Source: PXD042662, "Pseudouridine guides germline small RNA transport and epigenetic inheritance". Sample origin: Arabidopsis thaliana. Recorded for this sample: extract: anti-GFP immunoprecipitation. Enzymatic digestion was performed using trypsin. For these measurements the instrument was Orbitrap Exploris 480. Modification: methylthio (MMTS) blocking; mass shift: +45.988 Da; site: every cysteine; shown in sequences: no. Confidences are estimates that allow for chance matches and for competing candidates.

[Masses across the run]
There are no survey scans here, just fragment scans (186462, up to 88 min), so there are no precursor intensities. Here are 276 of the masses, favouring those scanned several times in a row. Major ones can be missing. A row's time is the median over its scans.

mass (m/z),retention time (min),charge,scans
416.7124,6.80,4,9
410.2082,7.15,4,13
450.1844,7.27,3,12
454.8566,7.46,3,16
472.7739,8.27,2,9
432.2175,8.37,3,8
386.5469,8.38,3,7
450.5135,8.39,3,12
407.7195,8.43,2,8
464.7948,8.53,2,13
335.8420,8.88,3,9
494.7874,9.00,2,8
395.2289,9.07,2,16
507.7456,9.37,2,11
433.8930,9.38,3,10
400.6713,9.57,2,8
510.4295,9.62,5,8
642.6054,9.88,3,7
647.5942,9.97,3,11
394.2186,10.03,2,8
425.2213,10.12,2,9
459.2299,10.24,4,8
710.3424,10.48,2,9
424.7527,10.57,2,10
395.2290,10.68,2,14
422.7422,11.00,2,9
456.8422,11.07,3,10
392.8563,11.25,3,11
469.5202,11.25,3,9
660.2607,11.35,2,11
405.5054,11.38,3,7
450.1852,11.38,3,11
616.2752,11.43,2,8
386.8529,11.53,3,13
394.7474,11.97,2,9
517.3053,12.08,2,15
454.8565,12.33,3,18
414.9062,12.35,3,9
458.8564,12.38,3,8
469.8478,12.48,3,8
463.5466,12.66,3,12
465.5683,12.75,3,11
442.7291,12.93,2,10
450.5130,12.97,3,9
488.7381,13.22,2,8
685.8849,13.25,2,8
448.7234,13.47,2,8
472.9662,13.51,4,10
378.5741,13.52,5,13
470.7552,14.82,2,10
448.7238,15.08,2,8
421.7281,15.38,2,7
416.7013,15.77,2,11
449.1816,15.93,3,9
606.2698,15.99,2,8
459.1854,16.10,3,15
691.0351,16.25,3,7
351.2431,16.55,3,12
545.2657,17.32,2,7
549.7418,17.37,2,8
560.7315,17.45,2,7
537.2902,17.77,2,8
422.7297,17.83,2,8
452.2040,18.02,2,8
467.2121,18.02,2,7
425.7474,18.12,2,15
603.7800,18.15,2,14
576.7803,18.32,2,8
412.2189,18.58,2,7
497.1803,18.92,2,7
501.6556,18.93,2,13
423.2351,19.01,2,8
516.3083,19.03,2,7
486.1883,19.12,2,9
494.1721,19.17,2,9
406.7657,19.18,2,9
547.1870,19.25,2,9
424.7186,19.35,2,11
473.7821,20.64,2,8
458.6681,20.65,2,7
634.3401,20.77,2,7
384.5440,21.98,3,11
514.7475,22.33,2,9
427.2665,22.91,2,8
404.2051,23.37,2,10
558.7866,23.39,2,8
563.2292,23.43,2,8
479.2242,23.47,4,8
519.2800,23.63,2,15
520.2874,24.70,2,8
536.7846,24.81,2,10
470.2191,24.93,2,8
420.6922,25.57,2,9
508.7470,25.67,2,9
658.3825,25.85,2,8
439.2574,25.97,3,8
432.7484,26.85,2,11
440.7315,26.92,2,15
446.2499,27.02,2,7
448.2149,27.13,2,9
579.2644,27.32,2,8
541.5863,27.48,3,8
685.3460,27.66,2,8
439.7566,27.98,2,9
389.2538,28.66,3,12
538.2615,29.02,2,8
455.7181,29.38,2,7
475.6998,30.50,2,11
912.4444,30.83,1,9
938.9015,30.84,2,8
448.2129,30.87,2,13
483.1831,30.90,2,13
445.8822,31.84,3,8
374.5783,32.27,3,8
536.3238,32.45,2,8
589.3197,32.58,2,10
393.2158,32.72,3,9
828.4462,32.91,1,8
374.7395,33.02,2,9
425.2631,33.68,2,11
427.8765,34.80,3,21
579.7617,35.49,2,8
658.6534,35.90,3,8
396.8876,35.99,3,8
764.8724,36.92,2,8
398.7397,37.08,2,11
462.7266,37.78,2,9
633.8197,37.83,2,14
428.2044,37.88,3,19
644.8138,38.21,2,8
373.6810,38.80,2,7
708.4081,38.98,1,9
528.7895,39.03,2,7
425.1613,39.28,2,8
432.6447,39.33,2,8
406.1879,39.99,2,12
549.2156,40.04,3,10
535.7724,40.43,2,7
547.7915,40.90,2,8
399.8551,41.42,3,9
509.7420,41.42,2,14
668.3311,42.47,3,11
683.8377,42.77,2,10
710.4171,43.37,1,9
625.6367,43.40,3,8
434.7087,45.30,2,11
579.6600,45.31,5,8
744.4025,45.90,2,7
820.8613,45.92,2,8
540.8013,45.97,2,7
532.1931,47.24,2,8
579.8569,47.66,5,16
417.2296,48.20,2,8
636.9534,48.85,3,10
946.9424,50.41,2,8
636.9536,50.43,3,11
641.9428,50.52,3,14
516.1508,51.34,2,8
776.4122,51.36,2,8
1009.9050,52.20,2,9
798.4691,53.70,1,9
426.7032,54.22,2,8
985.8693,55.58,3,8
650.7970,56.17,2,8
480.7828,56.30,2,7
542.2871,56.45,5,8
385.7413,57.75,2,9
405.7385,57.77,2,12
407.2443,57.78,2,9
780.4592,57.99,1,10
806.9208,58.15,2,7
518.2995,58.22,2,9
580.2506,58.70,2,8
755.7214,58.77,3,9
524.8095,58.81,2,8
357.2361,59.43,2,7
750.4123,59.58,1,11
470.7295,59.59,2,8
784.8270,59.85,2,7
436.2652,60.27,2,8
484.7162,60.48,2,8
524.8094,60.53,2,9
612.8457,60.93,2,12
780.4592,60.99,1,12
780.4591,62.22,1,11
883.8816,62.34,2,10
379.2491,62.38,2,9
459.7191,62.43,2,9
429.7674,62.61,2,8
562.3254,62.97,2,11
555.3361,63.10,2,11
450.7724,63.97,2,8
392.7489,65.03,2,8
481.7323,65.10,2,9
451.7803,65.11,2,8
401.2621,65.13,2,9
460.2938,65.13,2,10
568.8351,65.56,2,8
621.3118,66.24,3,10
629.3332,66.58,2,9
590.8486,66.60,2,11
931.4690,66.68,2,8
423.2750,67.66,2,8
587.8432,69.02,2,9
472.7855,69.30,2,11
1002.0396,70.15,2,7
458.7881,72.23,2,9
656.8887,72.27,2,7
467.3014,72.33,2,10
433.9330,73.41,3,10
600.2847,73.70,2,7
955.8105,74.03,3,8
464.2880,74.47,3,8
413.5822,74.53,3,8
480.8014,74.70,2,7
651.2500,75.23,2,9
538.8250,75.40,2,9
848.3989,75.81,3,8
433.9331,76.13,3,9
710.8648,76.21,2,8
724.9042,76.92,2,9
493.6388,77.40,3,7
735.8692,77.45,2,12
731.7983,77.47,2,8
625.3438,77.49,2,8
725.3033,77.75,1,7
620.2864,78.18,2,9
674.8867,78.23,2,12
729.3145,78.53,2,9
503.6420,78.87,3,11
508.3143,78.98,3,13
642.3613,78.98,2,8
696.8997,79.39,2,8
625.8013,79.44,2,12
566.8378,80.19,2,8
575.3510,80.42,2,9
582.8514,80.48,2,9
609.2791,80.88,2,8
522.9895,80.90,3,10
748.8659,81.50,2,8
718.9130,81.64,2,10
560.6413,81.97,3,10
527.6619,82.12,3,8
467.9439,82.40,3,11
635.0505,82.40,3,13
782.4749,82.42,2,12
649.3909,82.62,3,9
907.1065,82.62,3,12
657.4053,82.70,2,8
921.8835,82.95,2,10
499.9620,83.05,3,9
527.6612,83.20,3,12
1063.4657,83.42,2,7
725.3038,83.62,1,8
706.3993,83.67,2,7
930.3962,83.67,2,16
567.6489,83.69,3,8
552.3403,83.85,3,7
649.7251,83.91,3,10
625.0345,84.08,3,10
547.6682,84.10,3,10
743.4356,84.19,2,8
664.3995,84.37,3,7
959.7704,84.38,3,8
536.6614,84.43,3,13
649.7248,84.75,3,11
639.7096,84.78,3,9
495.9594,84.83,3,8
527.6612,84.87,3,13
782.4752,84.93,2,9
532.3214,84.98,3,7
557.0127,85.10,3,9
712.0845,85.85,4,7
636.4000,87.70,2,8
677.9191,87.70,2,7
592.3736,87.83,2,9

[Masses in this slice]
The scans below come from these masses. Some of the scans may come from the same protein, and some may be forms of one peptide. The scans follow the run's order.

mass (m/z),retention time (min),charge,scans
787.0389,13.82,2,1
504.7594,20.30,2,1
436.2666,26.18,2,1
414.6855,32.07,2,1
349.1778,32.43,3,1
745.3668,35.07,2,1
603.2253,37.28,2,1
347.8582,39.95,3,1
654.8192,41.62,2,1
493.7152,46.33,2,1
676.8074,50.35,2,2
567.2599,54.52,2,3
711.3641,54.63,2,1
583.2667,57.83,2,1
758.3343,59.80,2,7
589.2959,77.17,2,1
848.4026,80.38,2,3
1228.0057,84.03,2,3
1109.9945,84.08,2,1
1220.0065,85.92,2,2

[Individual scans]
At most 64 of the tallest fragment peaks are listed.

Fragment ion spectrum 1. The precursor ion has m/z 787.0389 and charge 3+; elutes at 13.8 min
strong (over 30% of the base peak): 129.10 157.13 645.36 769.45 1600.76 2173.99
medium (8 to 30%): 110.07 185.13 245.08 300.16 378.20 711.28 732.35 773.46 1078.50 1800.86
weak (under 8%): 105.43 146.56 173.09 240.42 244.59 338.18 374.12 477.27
Suggested sequence: AIDEESLHTSSGDNEKPAVSSGK as its M+1 isotope
Confidence in the match: fairly high
Other candidates: none in contention
Source protein: Sister chromatid cohesion protein PDS5 homolog C (PDS5C, Q8GUP3)
What each peak is:
| m/z | ion |
|---|---|
| 378.20 | y4 |
| 477.27 | y5 |
| 645.36 | y7 |
| 773.46 | y8 |
| 732.35 | y15²⁺ |
| 1600.76 | y16 |
| 1800.86 | y18 |
| 2173.99 | y21 |
| 185.13 | b2 |
| 300.16 | b3 |
| 129.10 | y1-H2O |
| 1078.50 | y21-H2O²⁺ |
| 157.13 | a2 |
| 245.08 | DE internal |
| 338.18 | SLH internal |
| 110.07 | imm. H |

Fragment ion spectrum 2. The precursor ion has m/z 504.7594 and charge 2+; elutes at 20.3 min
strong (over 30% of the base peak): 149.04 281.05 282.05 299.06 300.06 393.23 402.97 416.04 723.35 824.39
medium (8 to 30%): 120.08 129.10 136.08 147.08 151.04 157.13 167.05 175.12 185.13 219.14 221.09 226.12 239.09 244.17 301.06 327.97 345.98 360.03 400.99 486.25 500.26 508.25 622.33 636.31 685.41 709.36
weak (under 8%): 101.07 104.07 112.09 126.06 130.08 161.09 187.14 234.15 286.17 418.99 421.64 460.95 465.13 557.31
Suggested sequence: LATSGAN(+0.98)FAR
Confidence in the match: high
Other candidates: none in contention
Source protein: Photosystem I reaction center subunit N, chloroplastic (PSAN, P49107)
What each peak is:
| m/z | ion |
|---|---|
| 175.12 | y1 |
| 393.23 | y3 |
| 508.25 | y4 |
| 636.31 | y6 |
| 723.35 | y7 |
| 824.39 | y8 |
| 185.13 | b2 |
| 286.17 | b3 |
| 157.13 | a2 |
| 112.09 | imm. R-NH3 |
| 120.08 | imm. F |

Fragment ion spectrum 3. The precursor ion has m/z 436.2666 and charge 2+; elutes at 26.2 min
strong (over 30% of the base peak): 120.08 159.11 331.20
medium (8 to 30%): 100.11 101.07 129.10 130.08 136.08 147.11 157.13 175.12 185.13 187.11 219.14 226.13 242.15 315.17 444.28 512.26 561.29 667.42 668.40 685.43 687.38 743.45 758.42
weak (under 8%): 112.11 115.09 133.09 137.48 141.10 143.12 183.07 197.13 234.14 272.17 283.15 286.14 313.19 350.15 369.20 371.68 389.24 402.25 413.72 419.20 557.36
Suggested sequence: SVQILPSK
Confidence in the match: high
Other candidates: none in contention
Source protein: Sister chromatid cohesion protein PDS5 homolog C (PDS5C, Q8GUP3)
What each peak is:
| m/z | ion |
|---|---|
| 147.11 | y1 |
| 234.14 | y2 |
| 331.20 | y3 |
| 444.28 | y4 |
| 557.36 | y5 |
| 685.43 | y6 |
| 187.11 | b2 |
| 315.17 | b3 |
| 129.10 | y1-H2O |
| 313.19 | y3-H2O |
| 667.42 | y6-H2O |
| 668.40 | y6-NH3 |
| 159.11 | a2 |
| 242.15 | QI internal |
| 101.07 | imm. Q |

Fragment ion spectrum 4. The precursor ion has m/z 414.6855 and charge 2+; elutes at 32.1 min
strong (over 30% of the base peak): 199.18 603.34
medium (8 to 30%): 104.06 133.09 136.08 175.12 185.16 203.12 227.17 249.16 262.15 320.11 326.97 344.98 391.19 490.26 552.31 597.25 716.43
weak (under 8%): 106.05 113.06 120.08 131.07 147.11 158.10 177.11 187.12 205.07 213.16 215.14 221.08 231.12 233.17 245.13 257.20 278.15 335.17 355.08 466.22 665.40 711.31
Suggested sequence: MVMMGMK as its M+1 isotope
Confidence in the match: fairly high
Other candidates: none in contention
Source protein: Valine--tRNA ligase, mitochondrial 1 (TWN2, P93736)
What each peak is:
| m/z | ion |
|---|---|
| 147.11 | y1 |
| 278.15 | y2 |
| 335.17 | y3 |
| 466.22 | y4 |
| 597.25 | y5 |
| 231.12 | b2 |
| 203.12 | a2 |

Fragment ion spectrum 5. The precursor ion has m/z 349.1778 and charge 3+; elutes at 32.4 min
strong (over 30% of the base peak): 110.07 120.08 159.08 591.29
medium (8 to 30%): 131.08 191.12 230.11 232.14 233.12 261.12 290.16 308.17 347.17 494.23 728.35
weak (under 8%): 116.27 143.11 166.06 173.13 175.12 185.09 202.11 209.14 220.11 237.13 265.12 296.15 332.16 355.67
Suggested sequence: FAVHPFN(+0.98)GR
Confidence in the match: high
Other candidates: none in contention
Source protein: Valine--tRNA ligase, mitochondrial 1 (TWN2, P93736)
What each peak is:
| m/z | ion |
|---|---|
| 175.12 | y1 |
| 232.14 | y2 |
| 347.17 | y3 |
| 494.23 | y4 |
| 591.29 | y5 |
| 296.15 | y5²⁺ |
| 728.35 | y6 |
| 191.12 | a2 |
| 237.13 | VH internal |
| 308.17 | AVH internal |
| 110.07 | imm. H |
| 120.08 | imm. F |

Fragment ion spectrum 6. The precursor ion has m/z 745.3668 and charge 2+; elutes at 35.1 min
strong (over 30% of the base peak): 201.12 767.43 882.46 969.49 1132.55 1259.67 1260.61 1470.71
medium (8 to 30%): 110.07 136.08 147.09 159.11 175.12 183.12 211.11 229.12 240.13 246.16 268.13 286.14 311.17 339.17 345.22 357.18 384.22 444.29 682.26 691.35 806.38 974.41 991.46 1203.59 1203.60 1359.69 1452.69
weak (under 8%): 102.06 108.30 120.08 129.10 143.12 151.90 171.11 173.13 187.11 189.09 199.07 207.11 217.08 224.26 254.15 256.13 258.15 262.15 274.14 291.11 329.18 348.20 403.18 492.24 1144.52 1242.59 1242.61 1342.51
Suggested sequence: EVGAYSDHWVVAR as its M+1 isotope
Confidence in the match: high
Other candidates: none in contention
Source protein: Valine--tRNA ligase, mitochondrial 1 (TWN2, P93736)
What each peak is:
| m/z | ion |
|---|---|
| 175.12 | y1 |
| 246.16 | y2 |
| 345.22 | y3 |
| 444.29 | y4 |
| 767.43 | y6 |
| 384.22 | y6²⁺ |
| 882.46 | y7 |
| 969.49 | y8 |
| 1132.55 | y9 |
| 1203.59 | y10 |
| 1260.61 | y11 |
| 1359.69 | y12 |
| 229.12 | b2 |
| 286.14 | b3 |
| 357.18 | b4 |
| 1144.52 | b10 |
| 1242.61 | y11-H2O |
| 211.11 | b2-H2O |
| 268.13 | b3-H2O |
| 339.17 | b4-H2O |
| 102.06 | a1 |
| 201.12 | a2 |
| 258.15 | a3 |
| 329.18 | a4 |
| 143.12 | VA-CO internal |
| 171.11 | VA internal |
| 110.07 | imm. H |
| 136.08 | imm. Y |

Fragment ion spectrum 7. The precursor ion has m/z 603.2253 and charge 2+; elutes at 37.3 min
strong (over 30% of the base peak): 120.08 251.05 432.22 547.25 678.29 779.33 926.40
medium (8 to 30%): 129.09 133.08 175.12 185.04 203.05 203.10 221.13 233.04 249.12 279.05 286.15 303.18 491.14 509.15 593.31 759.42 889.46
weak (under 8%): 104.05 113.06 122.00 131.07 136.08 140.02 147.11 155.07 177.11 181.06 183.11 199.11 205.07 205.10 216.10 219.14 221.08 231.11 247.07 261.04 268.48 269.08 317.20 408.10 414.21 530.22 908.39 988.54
Suggested sequence: ECFTMDEQR as its M+1 isotope
Confidence in the match: high
Other candidates: none in contention
Source protein: Valine--tRNA ligase, mitochondrial 1 (TWN2, P93736)
What each peak is:
| m/z | ion |
|---|---|
| 175.12 | y1 |
| 303.18 | y2 |
| 432.22 | y3 |
| 547.25 | y4 |
| 678.29 | y5 |
| 779.33 | y6 |
| 926.40 | y7 |
| 279.05 | b2 |
| 286.15 | y2-NH3 |
| 414.21 | y3-H2O |
| 530.22 | y4-NH3 |
| 908.39 | y7-H2O |
| 261.04 | b2-H2O |
| 408.10 | b3-H2O |
| 509.15 | b4-H2O |
| 251.05 | a2 |
| 221.13 | FT-CO internal |
| 231.11 | FT-H2O internal |
| 247.07 | MD internal |
| 249.12 | FT internal |
| 104.05 | imm. M |
| 120.08 | imm. F |

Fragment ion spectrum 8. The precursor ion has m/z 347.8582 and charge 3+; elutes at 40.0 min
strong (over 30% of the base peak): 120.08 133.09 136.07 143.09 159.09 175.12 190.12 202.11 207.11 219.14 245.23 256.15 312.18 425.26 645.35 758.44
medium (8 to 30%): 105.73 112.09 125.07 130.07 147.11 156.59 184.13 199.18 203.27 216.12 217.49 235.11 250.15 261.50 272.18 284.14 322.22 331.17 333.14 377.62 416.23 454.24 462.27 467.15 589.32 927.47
Suggested sequence: PWLGYIHR
Confidence in the match: high
Other candidates: none in contention
Source protein: Spliceosome-associated protein 130 A (SAP130A, P0DKL4)
What each peak is:
| m/z | ion |
|---|---|
| 175.12 | y1 |
| 312.18 | y2 |
| 156.59 | y2²⁺ |
| 425.26 | y3 |
| 645.35 | y5 |
| 758.44 | y6 |
| 284.14 | b2 |
| 454.24 | b4 |
| 927.47 | y7-NH3 |
| 256.15 | a2 |
| 112.09 | imm. R-NH3 |
| 159.09 | imm. W |

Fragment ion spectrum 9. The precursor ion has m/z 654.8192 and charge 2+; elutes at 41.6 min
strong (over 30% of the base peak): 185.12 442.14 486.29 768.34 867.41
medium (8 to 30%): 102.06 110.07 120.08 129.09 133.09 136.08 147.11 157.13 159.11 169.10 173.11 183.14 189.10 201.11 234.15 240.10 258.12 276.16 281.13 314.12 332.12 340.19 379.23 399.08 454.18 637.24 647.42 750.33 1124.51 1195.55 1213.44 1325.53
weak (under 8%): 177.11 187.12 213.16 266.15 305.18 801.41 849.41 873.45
Suggested sequence: LAEQVLSNCASK
Confidence in the match: high
Other candidates: none in contention
Source protein: Sister chromatid cohesion protein PDS5 homolog C (PDS5C, Q8GUP3)
What each peak is:
| m/z | ion |
|---|---|
| 234.15 | y2 |
| 305.18 | y3 |
| 454.18 | y4 |
| 768.34 | y7 |
| 867.41 | y8 |
| 1124.51 | y10 |
| 1195.55 | y11 |
| 637.24 | y6-H2O |
| 750.33 | y7-H2O |
| 157.13 | a2 |

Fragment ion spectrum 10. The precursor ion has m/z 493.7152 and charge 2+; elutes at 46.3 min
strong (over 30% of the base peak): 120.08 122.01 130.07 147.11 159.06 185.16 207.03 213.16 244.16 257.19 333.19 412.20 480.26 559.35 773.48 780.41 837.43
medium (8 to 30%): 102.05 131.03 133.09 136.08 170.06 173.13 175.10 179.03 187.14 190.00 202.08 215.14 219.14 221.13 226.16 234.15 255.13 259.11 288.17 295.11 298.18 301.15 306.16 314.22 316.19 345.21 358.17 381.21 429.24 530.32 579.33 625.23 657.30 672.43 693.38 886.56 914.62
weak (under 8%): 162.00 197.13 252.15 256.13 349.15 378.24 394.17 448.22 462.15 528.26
Suggested sequence: CGSNVFWK
Confidence in the match: high
Other candidates: none in contention
Source protein: Photosystem I reaction center subunit N, chloroplastic (PSAN, P49107)
What each peak is:
| m/z | ion |
|---|---|
| 147.11 | y1 |
| 333.19 | y2 |
| 480.26 | y3 |
| 579.33 | y4 |
| 693.38 | y5 |
| 780.41 | y6 |
| 837.43 | y7 |
| 207.03 | b2 |
| 179.03 | a2 |
| 259.11 | GSN internal |
| 301.15 | SNV internal |
| 358.17 | GSNV internal |
| 448.22 | SNVF internal |
| 120.08 | imm. F |

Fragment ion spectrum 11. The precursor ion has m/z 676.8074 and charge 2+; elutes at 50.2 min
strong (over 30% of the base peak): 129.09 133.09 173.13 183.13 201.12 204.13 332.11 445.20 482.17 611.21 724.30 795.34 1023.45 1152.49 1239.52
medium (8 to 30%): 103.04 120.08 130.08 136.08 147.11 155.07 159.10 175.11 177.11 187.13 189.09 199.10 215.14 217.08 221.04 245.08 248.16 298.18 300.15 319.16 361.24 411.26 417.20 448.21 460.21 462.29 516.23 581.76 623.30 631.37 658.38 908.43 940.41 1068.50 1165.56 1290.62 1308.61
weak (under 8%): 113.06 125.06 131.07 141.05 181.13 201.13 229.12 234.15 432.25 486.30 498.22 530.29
Suggested sequence: ISEDIALECEGK
Confidence in the match: high
Other candidates: none in contention
Source protein: Photosystem I reaction center subunit N, chloroplastic (PSAN, P49107)
What each peak is:
| m/z | ion |
|---|---|
| 147.11 | y1 |
| 204.13 | y2 |
| 482.17 | y4 |
| 611.21 | y5 |
| 724.30 | y6 |
| 795.34 | y7 |
| 908.43 | y8 |
| 1023.45 | y9 |
| 1152.49 | y10 |
| 1239.52 | y11 |
| 201.12 | b2 |
| 445.20 | b4 |
| 173.13 | a2 |
| 417.20 | a4 |
| 189.09 | SE-CO internal |
| 217.08 | SE internal |
| 229.12 | DI internal |
| 245.08 | ED internal |
| 332.11 | SED internal |

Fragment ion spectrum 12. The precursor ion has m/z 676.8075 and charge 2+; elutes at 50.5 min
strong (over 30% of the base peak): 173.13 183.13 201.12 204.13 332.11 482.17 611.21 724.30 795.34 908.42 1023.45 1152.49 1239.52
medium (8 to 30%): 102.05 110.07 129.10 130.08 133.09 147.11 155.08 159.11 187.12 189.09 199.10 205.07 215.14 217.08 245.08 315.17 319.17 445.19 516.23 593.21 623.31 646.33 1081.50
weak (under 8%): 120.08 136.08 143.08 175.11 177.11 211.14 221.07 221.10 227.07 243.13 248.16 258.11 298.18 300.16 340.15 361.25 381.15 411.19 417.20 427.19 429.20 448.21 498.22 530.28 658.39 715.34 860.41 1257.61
Same precursor as scan 11 and at about the same time. Shared peaks include scan 11's y4, y5, y6, y7, y8, y9, y10 and y11.
Suggested sequence: ISEDIALECEGK
Confidence in the match: high
Other candidates: none in contention
Source protein: Photosystem I reaction center subunit N, chloroplastic (PSAN, P49107)
What each peak is:
| m/z | ion |
|---|---|
| 204.13 | y2 |
| 482.17 | y4 |
| 611.21 | y5 |
| 724.30 | y6 |
| 795.34 | y7 |
| 908.42 | y8 |
| 1023.45 | y9 |
| 1152.49 | y10 |
| 1239.52 | y11 |
| 201.12 | b2 |
| 445.19 | b4 |
| 315.17 | y3-H2O |
| 593.21 | y5-H2O |
| 427.19 | b4-H2O |
| 173.13 | a2 |
| 417.20 | a4 |
| 215.14 | LE-CO internal |
| 227.07 | ED-H2O internal |
| 243.13 | LE internal |
| 245.08 | ED internal |
| 300.16 | DIA internal |
| 332.11 | SED internal |
| 429.20 | EDIA internal |
| 102.05 | imm. E |

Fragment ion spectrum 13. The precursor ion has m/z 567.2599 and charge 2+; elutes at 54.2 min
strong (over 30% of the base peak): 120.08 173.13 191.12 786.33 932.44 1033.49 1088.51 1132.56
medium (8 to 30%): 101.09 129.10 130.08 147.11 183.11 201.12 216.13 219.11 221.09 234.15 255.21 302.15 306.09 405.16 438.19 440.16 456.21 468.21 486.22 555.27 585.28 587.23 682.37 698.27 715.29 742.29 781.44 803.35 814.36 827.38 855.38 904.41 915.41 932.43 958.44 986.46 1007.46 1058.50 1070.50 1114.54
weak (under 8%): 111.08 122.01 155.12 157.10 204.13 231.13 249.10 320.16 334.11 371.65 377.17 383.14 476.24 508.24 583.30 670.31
Suggested sequence: AFTVQFGSCK
Confidence in the match: high
Other candidates: none in contention
Source protein: Photosystem I reaction center subunit N, chloroplastic (PSAN, P49107)
What each peak is:
| m/z | ion |
|---|---|
| 147.11 | y1 |
| 383.14 | y3 |
| 440.16 | y4 |
| 587.23 | y5 |
| 715.29 | y6 |
| 814.36 | y7 |
| 915.41 | y8 |
| 219.11 | b2 |
| 320.16 | b3 |
| 129.10 | y1-H2O |
| 130.08 | y1-NH3 |
| 698.27 | y6-NH3 |
| 302.15 | b3-H2O |
| 191.12 | a2 |
| 120.08 | imm. F |

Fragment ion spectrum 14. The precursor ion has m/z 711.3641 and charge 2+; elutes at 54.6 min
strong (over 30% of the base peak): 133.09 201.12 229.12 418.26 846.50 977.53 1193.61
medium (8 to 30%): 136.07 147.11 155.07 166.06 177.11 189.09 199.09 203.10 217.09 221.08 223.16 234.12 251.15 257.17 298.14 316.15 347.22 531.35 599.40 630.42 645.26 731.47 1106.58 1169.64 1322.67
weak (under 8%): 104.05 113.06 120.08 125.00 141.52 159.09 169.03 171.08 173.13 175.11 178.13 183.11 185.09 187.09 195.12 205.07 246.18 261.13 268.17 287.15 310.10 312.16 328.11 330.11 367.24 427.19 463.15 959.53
Suggested sequence: VESEMDTVLATVK
Confidence in the match: high
Other candidates: none in contention
Source protein: Valine--tRNA ligase, mitochondrial 1 (TWN2, P93736)
What each peak is:
| m/z | ion |
|---|---|
| 147.11 | y1 |
| 246.18 | y2 |
| 347.22 | y3 |
| 531.35 | y5 |
| 630.42 | y6 |
| 731.47 | y7 |
| 846.50 | y8 |
| 977.53 | y9 |
| 1106.58 | y10 |
| 1193.61 | y11 |
| 1322.67 | y12 |
| 229.12 | b2 |
| 316.15 | b3 |
| 959.53 | y9-H2O |
| 298.14 | b3-H2O |
| 427.19 | b4-H2O |
| 201.12 | a2 |
| 463.15 | SEMD internal |
| 104.05 | imm. M |

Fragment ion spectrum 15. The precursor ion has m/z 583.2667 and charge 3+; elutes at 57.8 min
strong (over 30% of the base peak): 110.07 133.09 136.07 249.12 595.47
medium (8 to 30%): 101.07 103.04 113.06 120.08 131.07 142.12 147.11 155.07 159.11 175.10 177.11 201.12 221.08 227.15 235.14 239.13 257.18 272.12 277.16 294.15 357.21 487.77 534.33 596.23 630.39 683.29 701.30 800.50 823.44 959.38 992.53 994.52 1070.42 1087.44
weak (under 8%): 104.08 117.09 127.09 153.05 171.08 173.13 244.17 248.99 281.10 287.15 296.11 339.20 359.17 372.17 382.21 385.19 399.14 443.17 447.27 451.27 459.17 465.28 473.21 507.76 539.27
Suggested sequence: IYVGDIQESFHYCK
Confidence in the match: fairly high
Other candidates: none in contention
Source protein: Spliceosome-associated protein 130 A (SAP130A, P0DKL4)
What each peak is:
| m/z | ion |
|---|---|
| 147.11 | y1 |
| 296.11 | y2 |
| 459.17 | y3 |
| 596.23 | y4 |
| 959.38 | y7 |
| 1087.44 | y8 |
| 277.16 | b2 |
| 1070.42 | y8-NH3 |
| 120.08 | imm. F |

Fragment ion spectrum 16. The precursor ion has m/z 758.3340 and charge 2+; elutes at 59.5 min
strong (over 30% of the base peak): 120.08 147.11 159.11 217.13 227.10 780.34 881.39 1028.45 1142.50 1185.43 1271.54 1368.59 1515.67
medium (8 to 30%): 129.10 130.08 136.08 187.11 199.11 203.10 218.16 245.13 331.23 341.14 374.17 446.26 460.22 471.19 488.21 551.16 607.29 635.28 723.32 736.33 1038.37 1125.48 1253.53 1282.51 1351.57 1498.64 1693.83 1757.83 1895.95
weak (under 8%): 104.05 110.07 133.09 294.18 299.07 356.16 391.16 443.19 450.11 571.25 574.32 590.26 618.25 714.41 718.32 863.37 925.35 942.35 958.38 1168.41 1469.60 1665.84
Suggested sequence: FPENFTGCQDLAK
Confidence in the match: high
Other candidates: none in contention
Source protein: Photosystem I reaction center subunit N, chloroplastic (PSAN, P49107)
What each peak is:
| m/z | ion |
|---|---|
| 147.11 | y1 |
| 331.23 | y3 |
| 446.26 | y4 |
| 574.32 | y5 |
| 723.32 | y6 |
| 780.34 | y7 |
| 881.39 | y8 |
| 1028.45 | y9 |
| 1142.50 | y10 |
| 1271.54 | y11 |
| 1368.59 | y12 |
| 245.13 | b2 |
| 374.17 | b3 |
| 488.21 | b4 |
| 635.28 | b5 |
| 736.33 | b6 |
| 942.35 | b8 |
| 1185.43 | b10 |
| 863.37 | y8-H2O |
| 1125.48 | y10-NH3 |
| 1253.53 | y11-H2O |
| 1351.57 | y12-NH3 |
| 356.16 | b3-H2O |
| 471.19 | b4-NH3 |
| 618.25 | b5-NH3 |
| 718.32 | b6-H2O |
| 1168.41 | b10-NH3 |
| 460.22 | a4 |
| 607.29 | a5 |
| 199.11 | PE-CO internal |
| 227.10 | PE internal |
| 391.16 | ENF internal |
| 450.11 | GCQD internal |
| 120.08 | imm. F |

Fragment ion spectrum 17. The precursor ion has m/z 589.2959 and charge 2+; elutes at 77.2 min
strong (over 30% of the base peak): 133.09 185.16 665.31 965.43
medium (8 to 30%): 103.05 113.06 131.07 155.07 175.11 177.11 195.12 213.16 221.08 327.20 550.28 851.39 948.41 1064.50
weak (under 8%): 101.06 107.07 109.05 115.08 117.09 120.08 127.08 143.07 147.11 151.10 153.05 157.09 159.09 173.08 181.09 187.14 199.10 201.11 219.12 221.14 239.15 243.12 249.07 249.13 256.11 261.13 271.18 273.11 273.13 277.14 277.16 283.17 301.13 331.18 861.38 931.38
Suggested sequence: LVNWDCILR
Confidence in the match: high
Other candidates: none in contention
Source protein: Valine--tRNA ligase, mitochondrial 1 (TWN2, P93736)
What each peak is:
| m/z | ion |
|---|---|
| 550.28 | y4 |
| 665.31 | y5 |
| 851.39 | y6 |
| 965.43 | y7 |
| 1064.50 | y8 |
| 213.16 | b2 |
| 327.20 | b3 |
| 271.18 | y2-NH3 |
| 948.41 | y7-NH3 |
| 185.16 | a2 |
| 273.13 | NW-CO internal |
| 301.13 | NW internal |
| 159.09 | imm. W |

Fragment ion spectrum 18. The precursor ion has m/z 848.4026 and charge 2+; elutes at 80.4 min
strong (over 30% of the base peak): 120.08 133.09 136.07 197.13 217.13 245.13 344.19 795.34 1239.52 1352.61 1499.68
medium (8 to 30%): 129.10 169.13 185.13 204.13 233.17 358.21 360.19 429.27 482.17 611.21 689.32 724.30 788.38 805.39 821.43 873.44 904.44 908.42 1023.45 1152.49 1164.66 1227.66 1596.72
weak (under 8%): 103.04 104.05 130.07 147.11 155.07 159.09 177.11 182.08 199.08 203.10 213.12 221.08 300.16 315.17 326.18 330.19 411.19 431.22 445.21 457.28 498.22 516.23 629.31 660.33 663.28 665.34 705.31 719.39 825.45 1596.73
Relative to scan 12, the neutral mass is about 343.19 Da heavier. Recurring here: scan 12's y4, y5, y6, y7, y8, y9, y10 and y11. Shifted by that mass: scan 12's b4 to 788.38 (b7 here).
Suggested sequence: VPFISEDIALECEGK
Confidence in the match: high
Other candidates: none in contention
Source protein: Photosystem I reaction center subunit N, chloroplastic (PSAN, P49107)
What each peak is:
| m/z | ion |
|---|---|
| 147.11 | y1 |
| 204.13 | y2 |
| 482.17 | y4 |
| 611.21 | y5 |
| 724.30 | y6 |
| 795.34 | y7 |
| 908.42 | y8 |
| 1023.45 | y9 |
| 1152.49 | y10 |
| 1239.52 | y11 |
| 1352.61 | y12 |
| 1499.68 | y13 |
| 1596.73 | y14 |
| 197.13 | b2 |
| 344.19 | b3 |
| 457.28 | b4 |
| 788.38 | b7 |
| 129.10 | y1-H2O |
| 315.17 | y3-H2O |
| 326.18 | b3-H2O |
| 169.13 | a2 |
| 185.13 | IA internal |
| 245.13 | PF internal |
| 300.16 | DIA internal |
| 358.21 | PFI internal |
| 689.32 | PFISED internal |
| 120.08 | imm. F |

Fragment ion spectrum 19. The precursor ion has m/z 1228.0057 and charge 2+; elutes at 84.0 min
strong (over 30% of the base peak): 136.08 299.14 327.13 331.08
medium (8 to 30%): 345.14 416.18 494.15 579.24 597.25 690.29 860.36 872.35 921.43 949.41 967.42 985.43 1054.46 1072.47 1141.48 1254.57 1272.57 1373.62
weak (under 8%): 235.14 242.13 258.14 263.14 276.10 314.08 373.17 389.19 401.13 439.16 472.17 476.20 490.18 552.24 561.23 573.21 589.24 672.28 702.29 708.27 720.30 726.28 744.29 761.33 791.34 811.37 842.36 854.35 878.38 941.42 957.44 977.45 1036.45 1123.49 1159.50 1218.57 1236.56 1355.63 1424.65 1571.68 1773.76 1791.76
Suggested sequence: SSSTAYM(+15.99)QLSSLTSEDSAVYYC
Confidence in the match: fairly high
Other candidates: none in contention
What each peak is:
| m/z | ion |
|---|---|
| 331.08 | y2 |
| 597.25 | b6 |
| 744.29 | b7 |
| 872.35 | b8 |
| 985.43 | b9 |
| 1072.47 | b10 |
| 1159.50 | b11 |
| 1272.57 | b12 |
| 1373.62 | b13 |
| 1791.76 | b17 |
| 345.14 | b4-H2O |
| 416.18 | b5-H2O |
| 579.24 | b6-H2O |
| 726.28 | b7-H2O |
| 854.35 | b8-H2O |
| 921.43 | b9-CH4SO |
| 967.42 | b9-H2O |
| 1054.46 | b10-H2O |
| 1141.48 | b11-H2O |
| 1254.57 | b12-H2O |
| 1355.63 | b13-H2O |
| 1571.68 | b15-H2O |
| 1773.76 | b17-H2O |
| 957.44 | a9 |
| 235.14 | VY-CO internal |
| 263.14 | VY internal |
| 276.10 | M(+15.99)Q internal |
| 299.14 | YY-CO internal |
| 327.13 | YY internal |
| 373.17 | DSAV internal |
| 439.16 | YM(+15.99)Q internal |
| 136.08 | imm. Y |

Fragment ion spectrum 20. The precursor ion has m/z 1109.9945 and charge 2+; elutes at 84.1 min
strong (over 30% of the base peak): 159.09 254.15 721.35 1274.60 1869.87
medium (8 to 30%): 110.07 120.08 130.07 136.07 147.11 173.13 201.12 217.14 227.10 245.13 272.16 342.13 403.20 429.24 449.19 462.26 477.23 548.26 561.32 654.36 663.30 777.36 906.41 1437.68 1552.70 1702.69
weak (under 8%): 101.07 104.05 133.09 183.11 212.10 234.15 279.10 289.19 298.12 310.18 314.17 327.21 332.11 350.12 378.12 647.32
Suggested sequence: ASIMICDYPSAIENWSNEK as its M+2 isotope
Confidence in the match: high
Other candidates: none in contention
Source protein: Valine--tRNA ligase, mitochondrial 1 (TWN2, P93736)
What each peak is:
| m/z | ion |
|---|---|
| 147.11 | y1 |
| 477.23 | y4 |
| 663.30 | y5 |
| 777.36 | y6 |
| 906.41 | y7 |
| 1274.60 | y11 |
| 1437.68 | y12 |
| 1552.70 | y13 |
| 272.16 | b3 |
| 403.20 | b4 |
| 254.15 | b3-H2O |
| 217.14 | IM-CO internal |
| 245.13 | IM internal |
| 279.10 | DY internal |
| 378.12 | ICD internal |
| 104.05 | imm. M |
| 136.07 | imm. Y |
| 159.09 | imm. W |

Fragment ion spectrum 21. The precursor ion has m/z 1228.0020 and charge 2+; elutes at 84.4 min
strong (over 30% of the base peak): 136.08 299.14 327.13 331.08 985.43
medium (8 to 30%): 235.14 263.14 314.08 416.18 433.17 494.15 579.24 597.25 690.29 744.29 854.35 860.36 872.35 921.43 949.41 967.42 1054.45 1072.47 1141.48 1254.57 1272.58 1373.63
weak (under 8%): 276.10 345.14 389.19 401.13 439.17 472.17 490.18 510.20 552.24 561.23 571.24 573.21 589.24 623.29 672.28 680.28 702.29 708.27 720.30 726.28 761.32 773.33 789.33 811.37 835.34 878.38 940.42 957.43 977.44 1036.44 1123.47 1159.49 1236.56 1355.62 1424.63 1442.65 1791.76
The same precursor as scan 19 and at about the same time. The peaks in common include scan 19's b8, b9, b10, b11, b12, b13, b17 and y2.
Suggested sequence: SSSTAYM(+15.99)QLSSLTSEDSAVYYC
Confidence in the match: high
Other candidates: none in contention
What each peak is:
| m/z | ion |
|---|---|
| 331.08 | y2 |
| 494.15 | y3 |
| 597.25 | b6 |
| 744.29 | b7 |
| 872.35 | b8 |
| 985.43 | b9 |
| 1072.47 | b10 |
| 1159.49 | b11 |
| 1272.58 | b12 |
| 1373.63 | b13 |
| 1791.76 | b17 |
| 345.14 | b4-H2O |
| 416.18 | b5-H2O |
| 579.24 | b6-H2O |
| 726.28 | b7-H2O |
| 921.43 | b9-CH4SO |
| 967.42 | b9-H2O |
| 1054.45 | b10-H2O |
| 1141.48 | b11-H2O |
| 1254.57 | b12-H2O |
| 1355.62 | b13-H2O |
| 1442.65 | b14-H2O |
| 957.43 | a9 |
| 276.10 | M(+15.99)Q internal |
| 299.14 | YY-CO internal |
| 327.13 | YY internal |
| 439.17 | YM(+15.99)Q internal |
| 510.20 | AYM(+15.99)Q internal |
| 136.08 | imm. Y |

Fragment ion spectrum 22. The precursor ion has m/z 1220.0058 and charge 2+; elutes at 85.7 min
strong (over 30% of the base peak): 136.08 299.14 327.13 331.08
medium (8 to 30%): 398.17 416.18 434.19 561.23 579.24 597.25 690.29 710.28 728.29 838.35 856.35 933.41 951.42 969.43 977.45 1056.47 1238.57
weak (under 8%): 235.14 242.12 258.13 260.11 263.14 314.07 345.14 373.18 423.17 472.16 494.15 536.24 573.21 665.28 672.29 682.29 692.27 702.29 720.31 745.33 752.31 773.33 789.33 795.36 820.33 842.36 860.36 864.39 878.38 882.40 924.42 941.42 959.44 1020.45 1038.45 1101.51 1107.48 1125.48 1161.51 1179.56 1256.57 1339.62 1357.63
Relative to scan 21, this peptide measures about 15.99 Da lighter. Shared peaks include scan 21's b6, y2 and y3. Moved by the same mass: that scan's b7 to 728.29, b8 to 856.35, b9 to 969.43, b10 to 1056.47, b12 to 1256.57.
Suggested sequence: SSSTAYMQLSSLTSEDSAVYYC
Confidence in the match: fairly high
Other candidates: none in contention
What each peak is:
| m/z | ion |
|---|---|
| 331.08 | y2 |
| 494.15 | y3 |
| 434.19 | b5 |
| 597.25 | b6 |
| 728.29 | b7 |
| 856.35 | b8 |
| 969.43 | b9 |
| 1056.47 | b10 |
| 1256.57 | b12 |
| 1357.63 | b13 |
| 345.14 | b4-H2O |
| 416.18 | b5-H2O |
| 579.24 | b6-H2O |
| 710.28 | b7-H2O |
| 838.35 | b8-H2O |
| 951.42 | b9-H2O |
| 1038.45 | b10-H2O |
| 1125.48 | b11-H2O |
| 1238.57 | b12-H2O |
| 1339.62 | b13-H2O |
| 263.14 | VY internal |
| 299.14 | YY-CO internal |
| 327.13 | YY internal |
| 423.17 | YMQ internal |
| 136.08 | imm. Y |

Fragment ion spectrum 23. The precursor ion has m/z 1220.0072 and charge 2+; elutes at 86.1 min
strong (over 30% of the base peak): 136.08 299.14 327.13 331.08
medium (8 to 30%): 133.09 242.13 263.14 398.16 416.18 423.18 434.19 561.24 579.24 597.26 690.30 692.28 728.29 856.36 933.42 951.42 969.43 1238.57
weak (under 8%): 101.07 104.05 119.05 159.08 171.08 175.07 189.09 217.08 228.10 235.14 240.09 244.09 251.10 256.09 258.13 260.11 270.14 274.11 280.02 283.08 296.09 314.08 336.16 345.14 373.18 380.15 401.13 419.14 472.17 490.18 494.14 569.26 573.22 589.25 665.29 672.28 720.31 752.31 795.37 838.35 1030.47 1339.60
Same precursor as scan 22 and at about the same time. Recurring here: that scan's b5, b6, b7, b8, b9, y2 and y3.
Suggested sequence: SSSTAYMQLSSLTSEDSAVYYC
Confidence in the match: fairly high
Other candidates: none in contention
What each peak is:
| m/z | ion |
|---|---|
| 331.08 | y2 |
| 494.14 | y3 |
| 175.07 | b2 |
| 434.19 | b5 |
| 597.26 | b6 |
| 728.29 | b7 |
| 856.36 | b8 |
| 969.43 | b9 |
| 244.09 | b3-H2O |
| 345.14 | b4-H2O |
| 416.18 | b5-H2O |
| 579.24 | b6-H2O |
| 838.35 | b8-H2O |
| 951.42 | b9-H2O |
| 1238.57 | b12-H2O |
| 1339.60 | b13-H2O |
| 569.26 | a6 |
| 159.08 | SA internal |
| 171.08 | ST-H2O internal |
| 189.09 | ST internal |
| 217.08 | SE internal |
| 235.14 | VY-CO internal |
| 256.09 | DSA-H2O internal |
| 260.11 | MQ internal |
| 263.14 | VY internal |
| 274.11 | DSA internal |
| 299.14 | YY-CO internal |
| 327.13 | YY internal |
| 336.16 | TAY internal |
| 419.14 | SEDS internal |
| 101.07 | imm. Q |
| 104.05 | imm. M |
| 136.08 | imm. Y |

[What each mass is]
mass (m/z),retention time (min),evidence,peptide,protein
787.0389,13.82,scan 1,AIDEESLHTSSGDNEKPAVSSGK as its M+1 isotope,PDS5C
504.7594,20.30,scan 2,LATSGAN(+0.98)FAR,PSAN
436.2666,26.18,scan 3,SVQILPSK,PDS5C
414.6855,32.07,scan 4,MVMMGMK as its M+1 isotope,TWN2
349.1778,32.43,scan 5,FAVHPFN(+0.98)GR,TWN2
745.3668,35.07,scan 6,EVGAYSDHWVVAR as its M+1 isotope,TWN2
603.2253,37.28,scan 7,ECFTMDEQR as its M+1 isotope,TWN2
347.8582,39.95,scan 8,PWLGYIHR,SAP130A
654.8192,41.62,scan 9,LAEQVLSNCASK,PDS5C
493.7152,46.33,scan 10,CGSNVFWK,PSAN
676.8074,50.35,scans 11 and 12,ISEDIALECEGK,PSAN
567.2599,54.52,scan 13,AFTVQFGSCK,PSAN
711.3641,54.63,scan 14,VESEMDTVLATVK,TWN2
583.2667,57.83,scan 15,IYVGDIQESFHYCK,SAP130A
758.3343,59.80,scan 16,FPENFTGCQDLAK,PSAN
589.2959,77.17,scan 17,LVNWDCILR,TWN2
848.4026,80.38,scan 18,VPFISEDIALECEGK,PSAN
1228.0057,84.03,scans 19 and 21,SSSTAYM(+15.99)QLSSLTSEDSAVYYC,-
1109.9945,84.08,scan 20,ASIMICDYPSAIENWSNEK as its M+2 isotope,TWN2
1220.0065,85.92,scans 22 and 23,SSSTAYMQLSSLTSEDSAVYYC,-

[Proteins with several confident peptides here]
- Scans 1, 3 and 9: 3 peptides of Sister chromatid cohesion protein PDS5 homolog C (PDS5C, Q8GUP3). These scans cover residues 213-224, 418-425 and 549-571 of its 873 residues.
- Scans 2, 10, 11, 12, 13, 16 and 18: 6 peptides of Photosystem I reaction center subunit N, chloroplastic (PSAN, P49107). These scans cover residues 108-140, 144-158 and 163-170 of its 171 residues.
- Scans 4, 5, 6, 7, 14, 17 and 20: 7 peptides of Valine--tRNA ligase, mitochondrial 1 (TWN2, P93736). These scans cover residues 276-284, 307-315, 394-402, 581-593, 666-672 and 920-951 of its 1108 residues.
- Scans 8 and 15: 2 peptides of Spliceosome-associated protein 130 A (SAP130A, P0DKL4). These scans cover residues 714-721 and 998-1011 of its 1214 residues.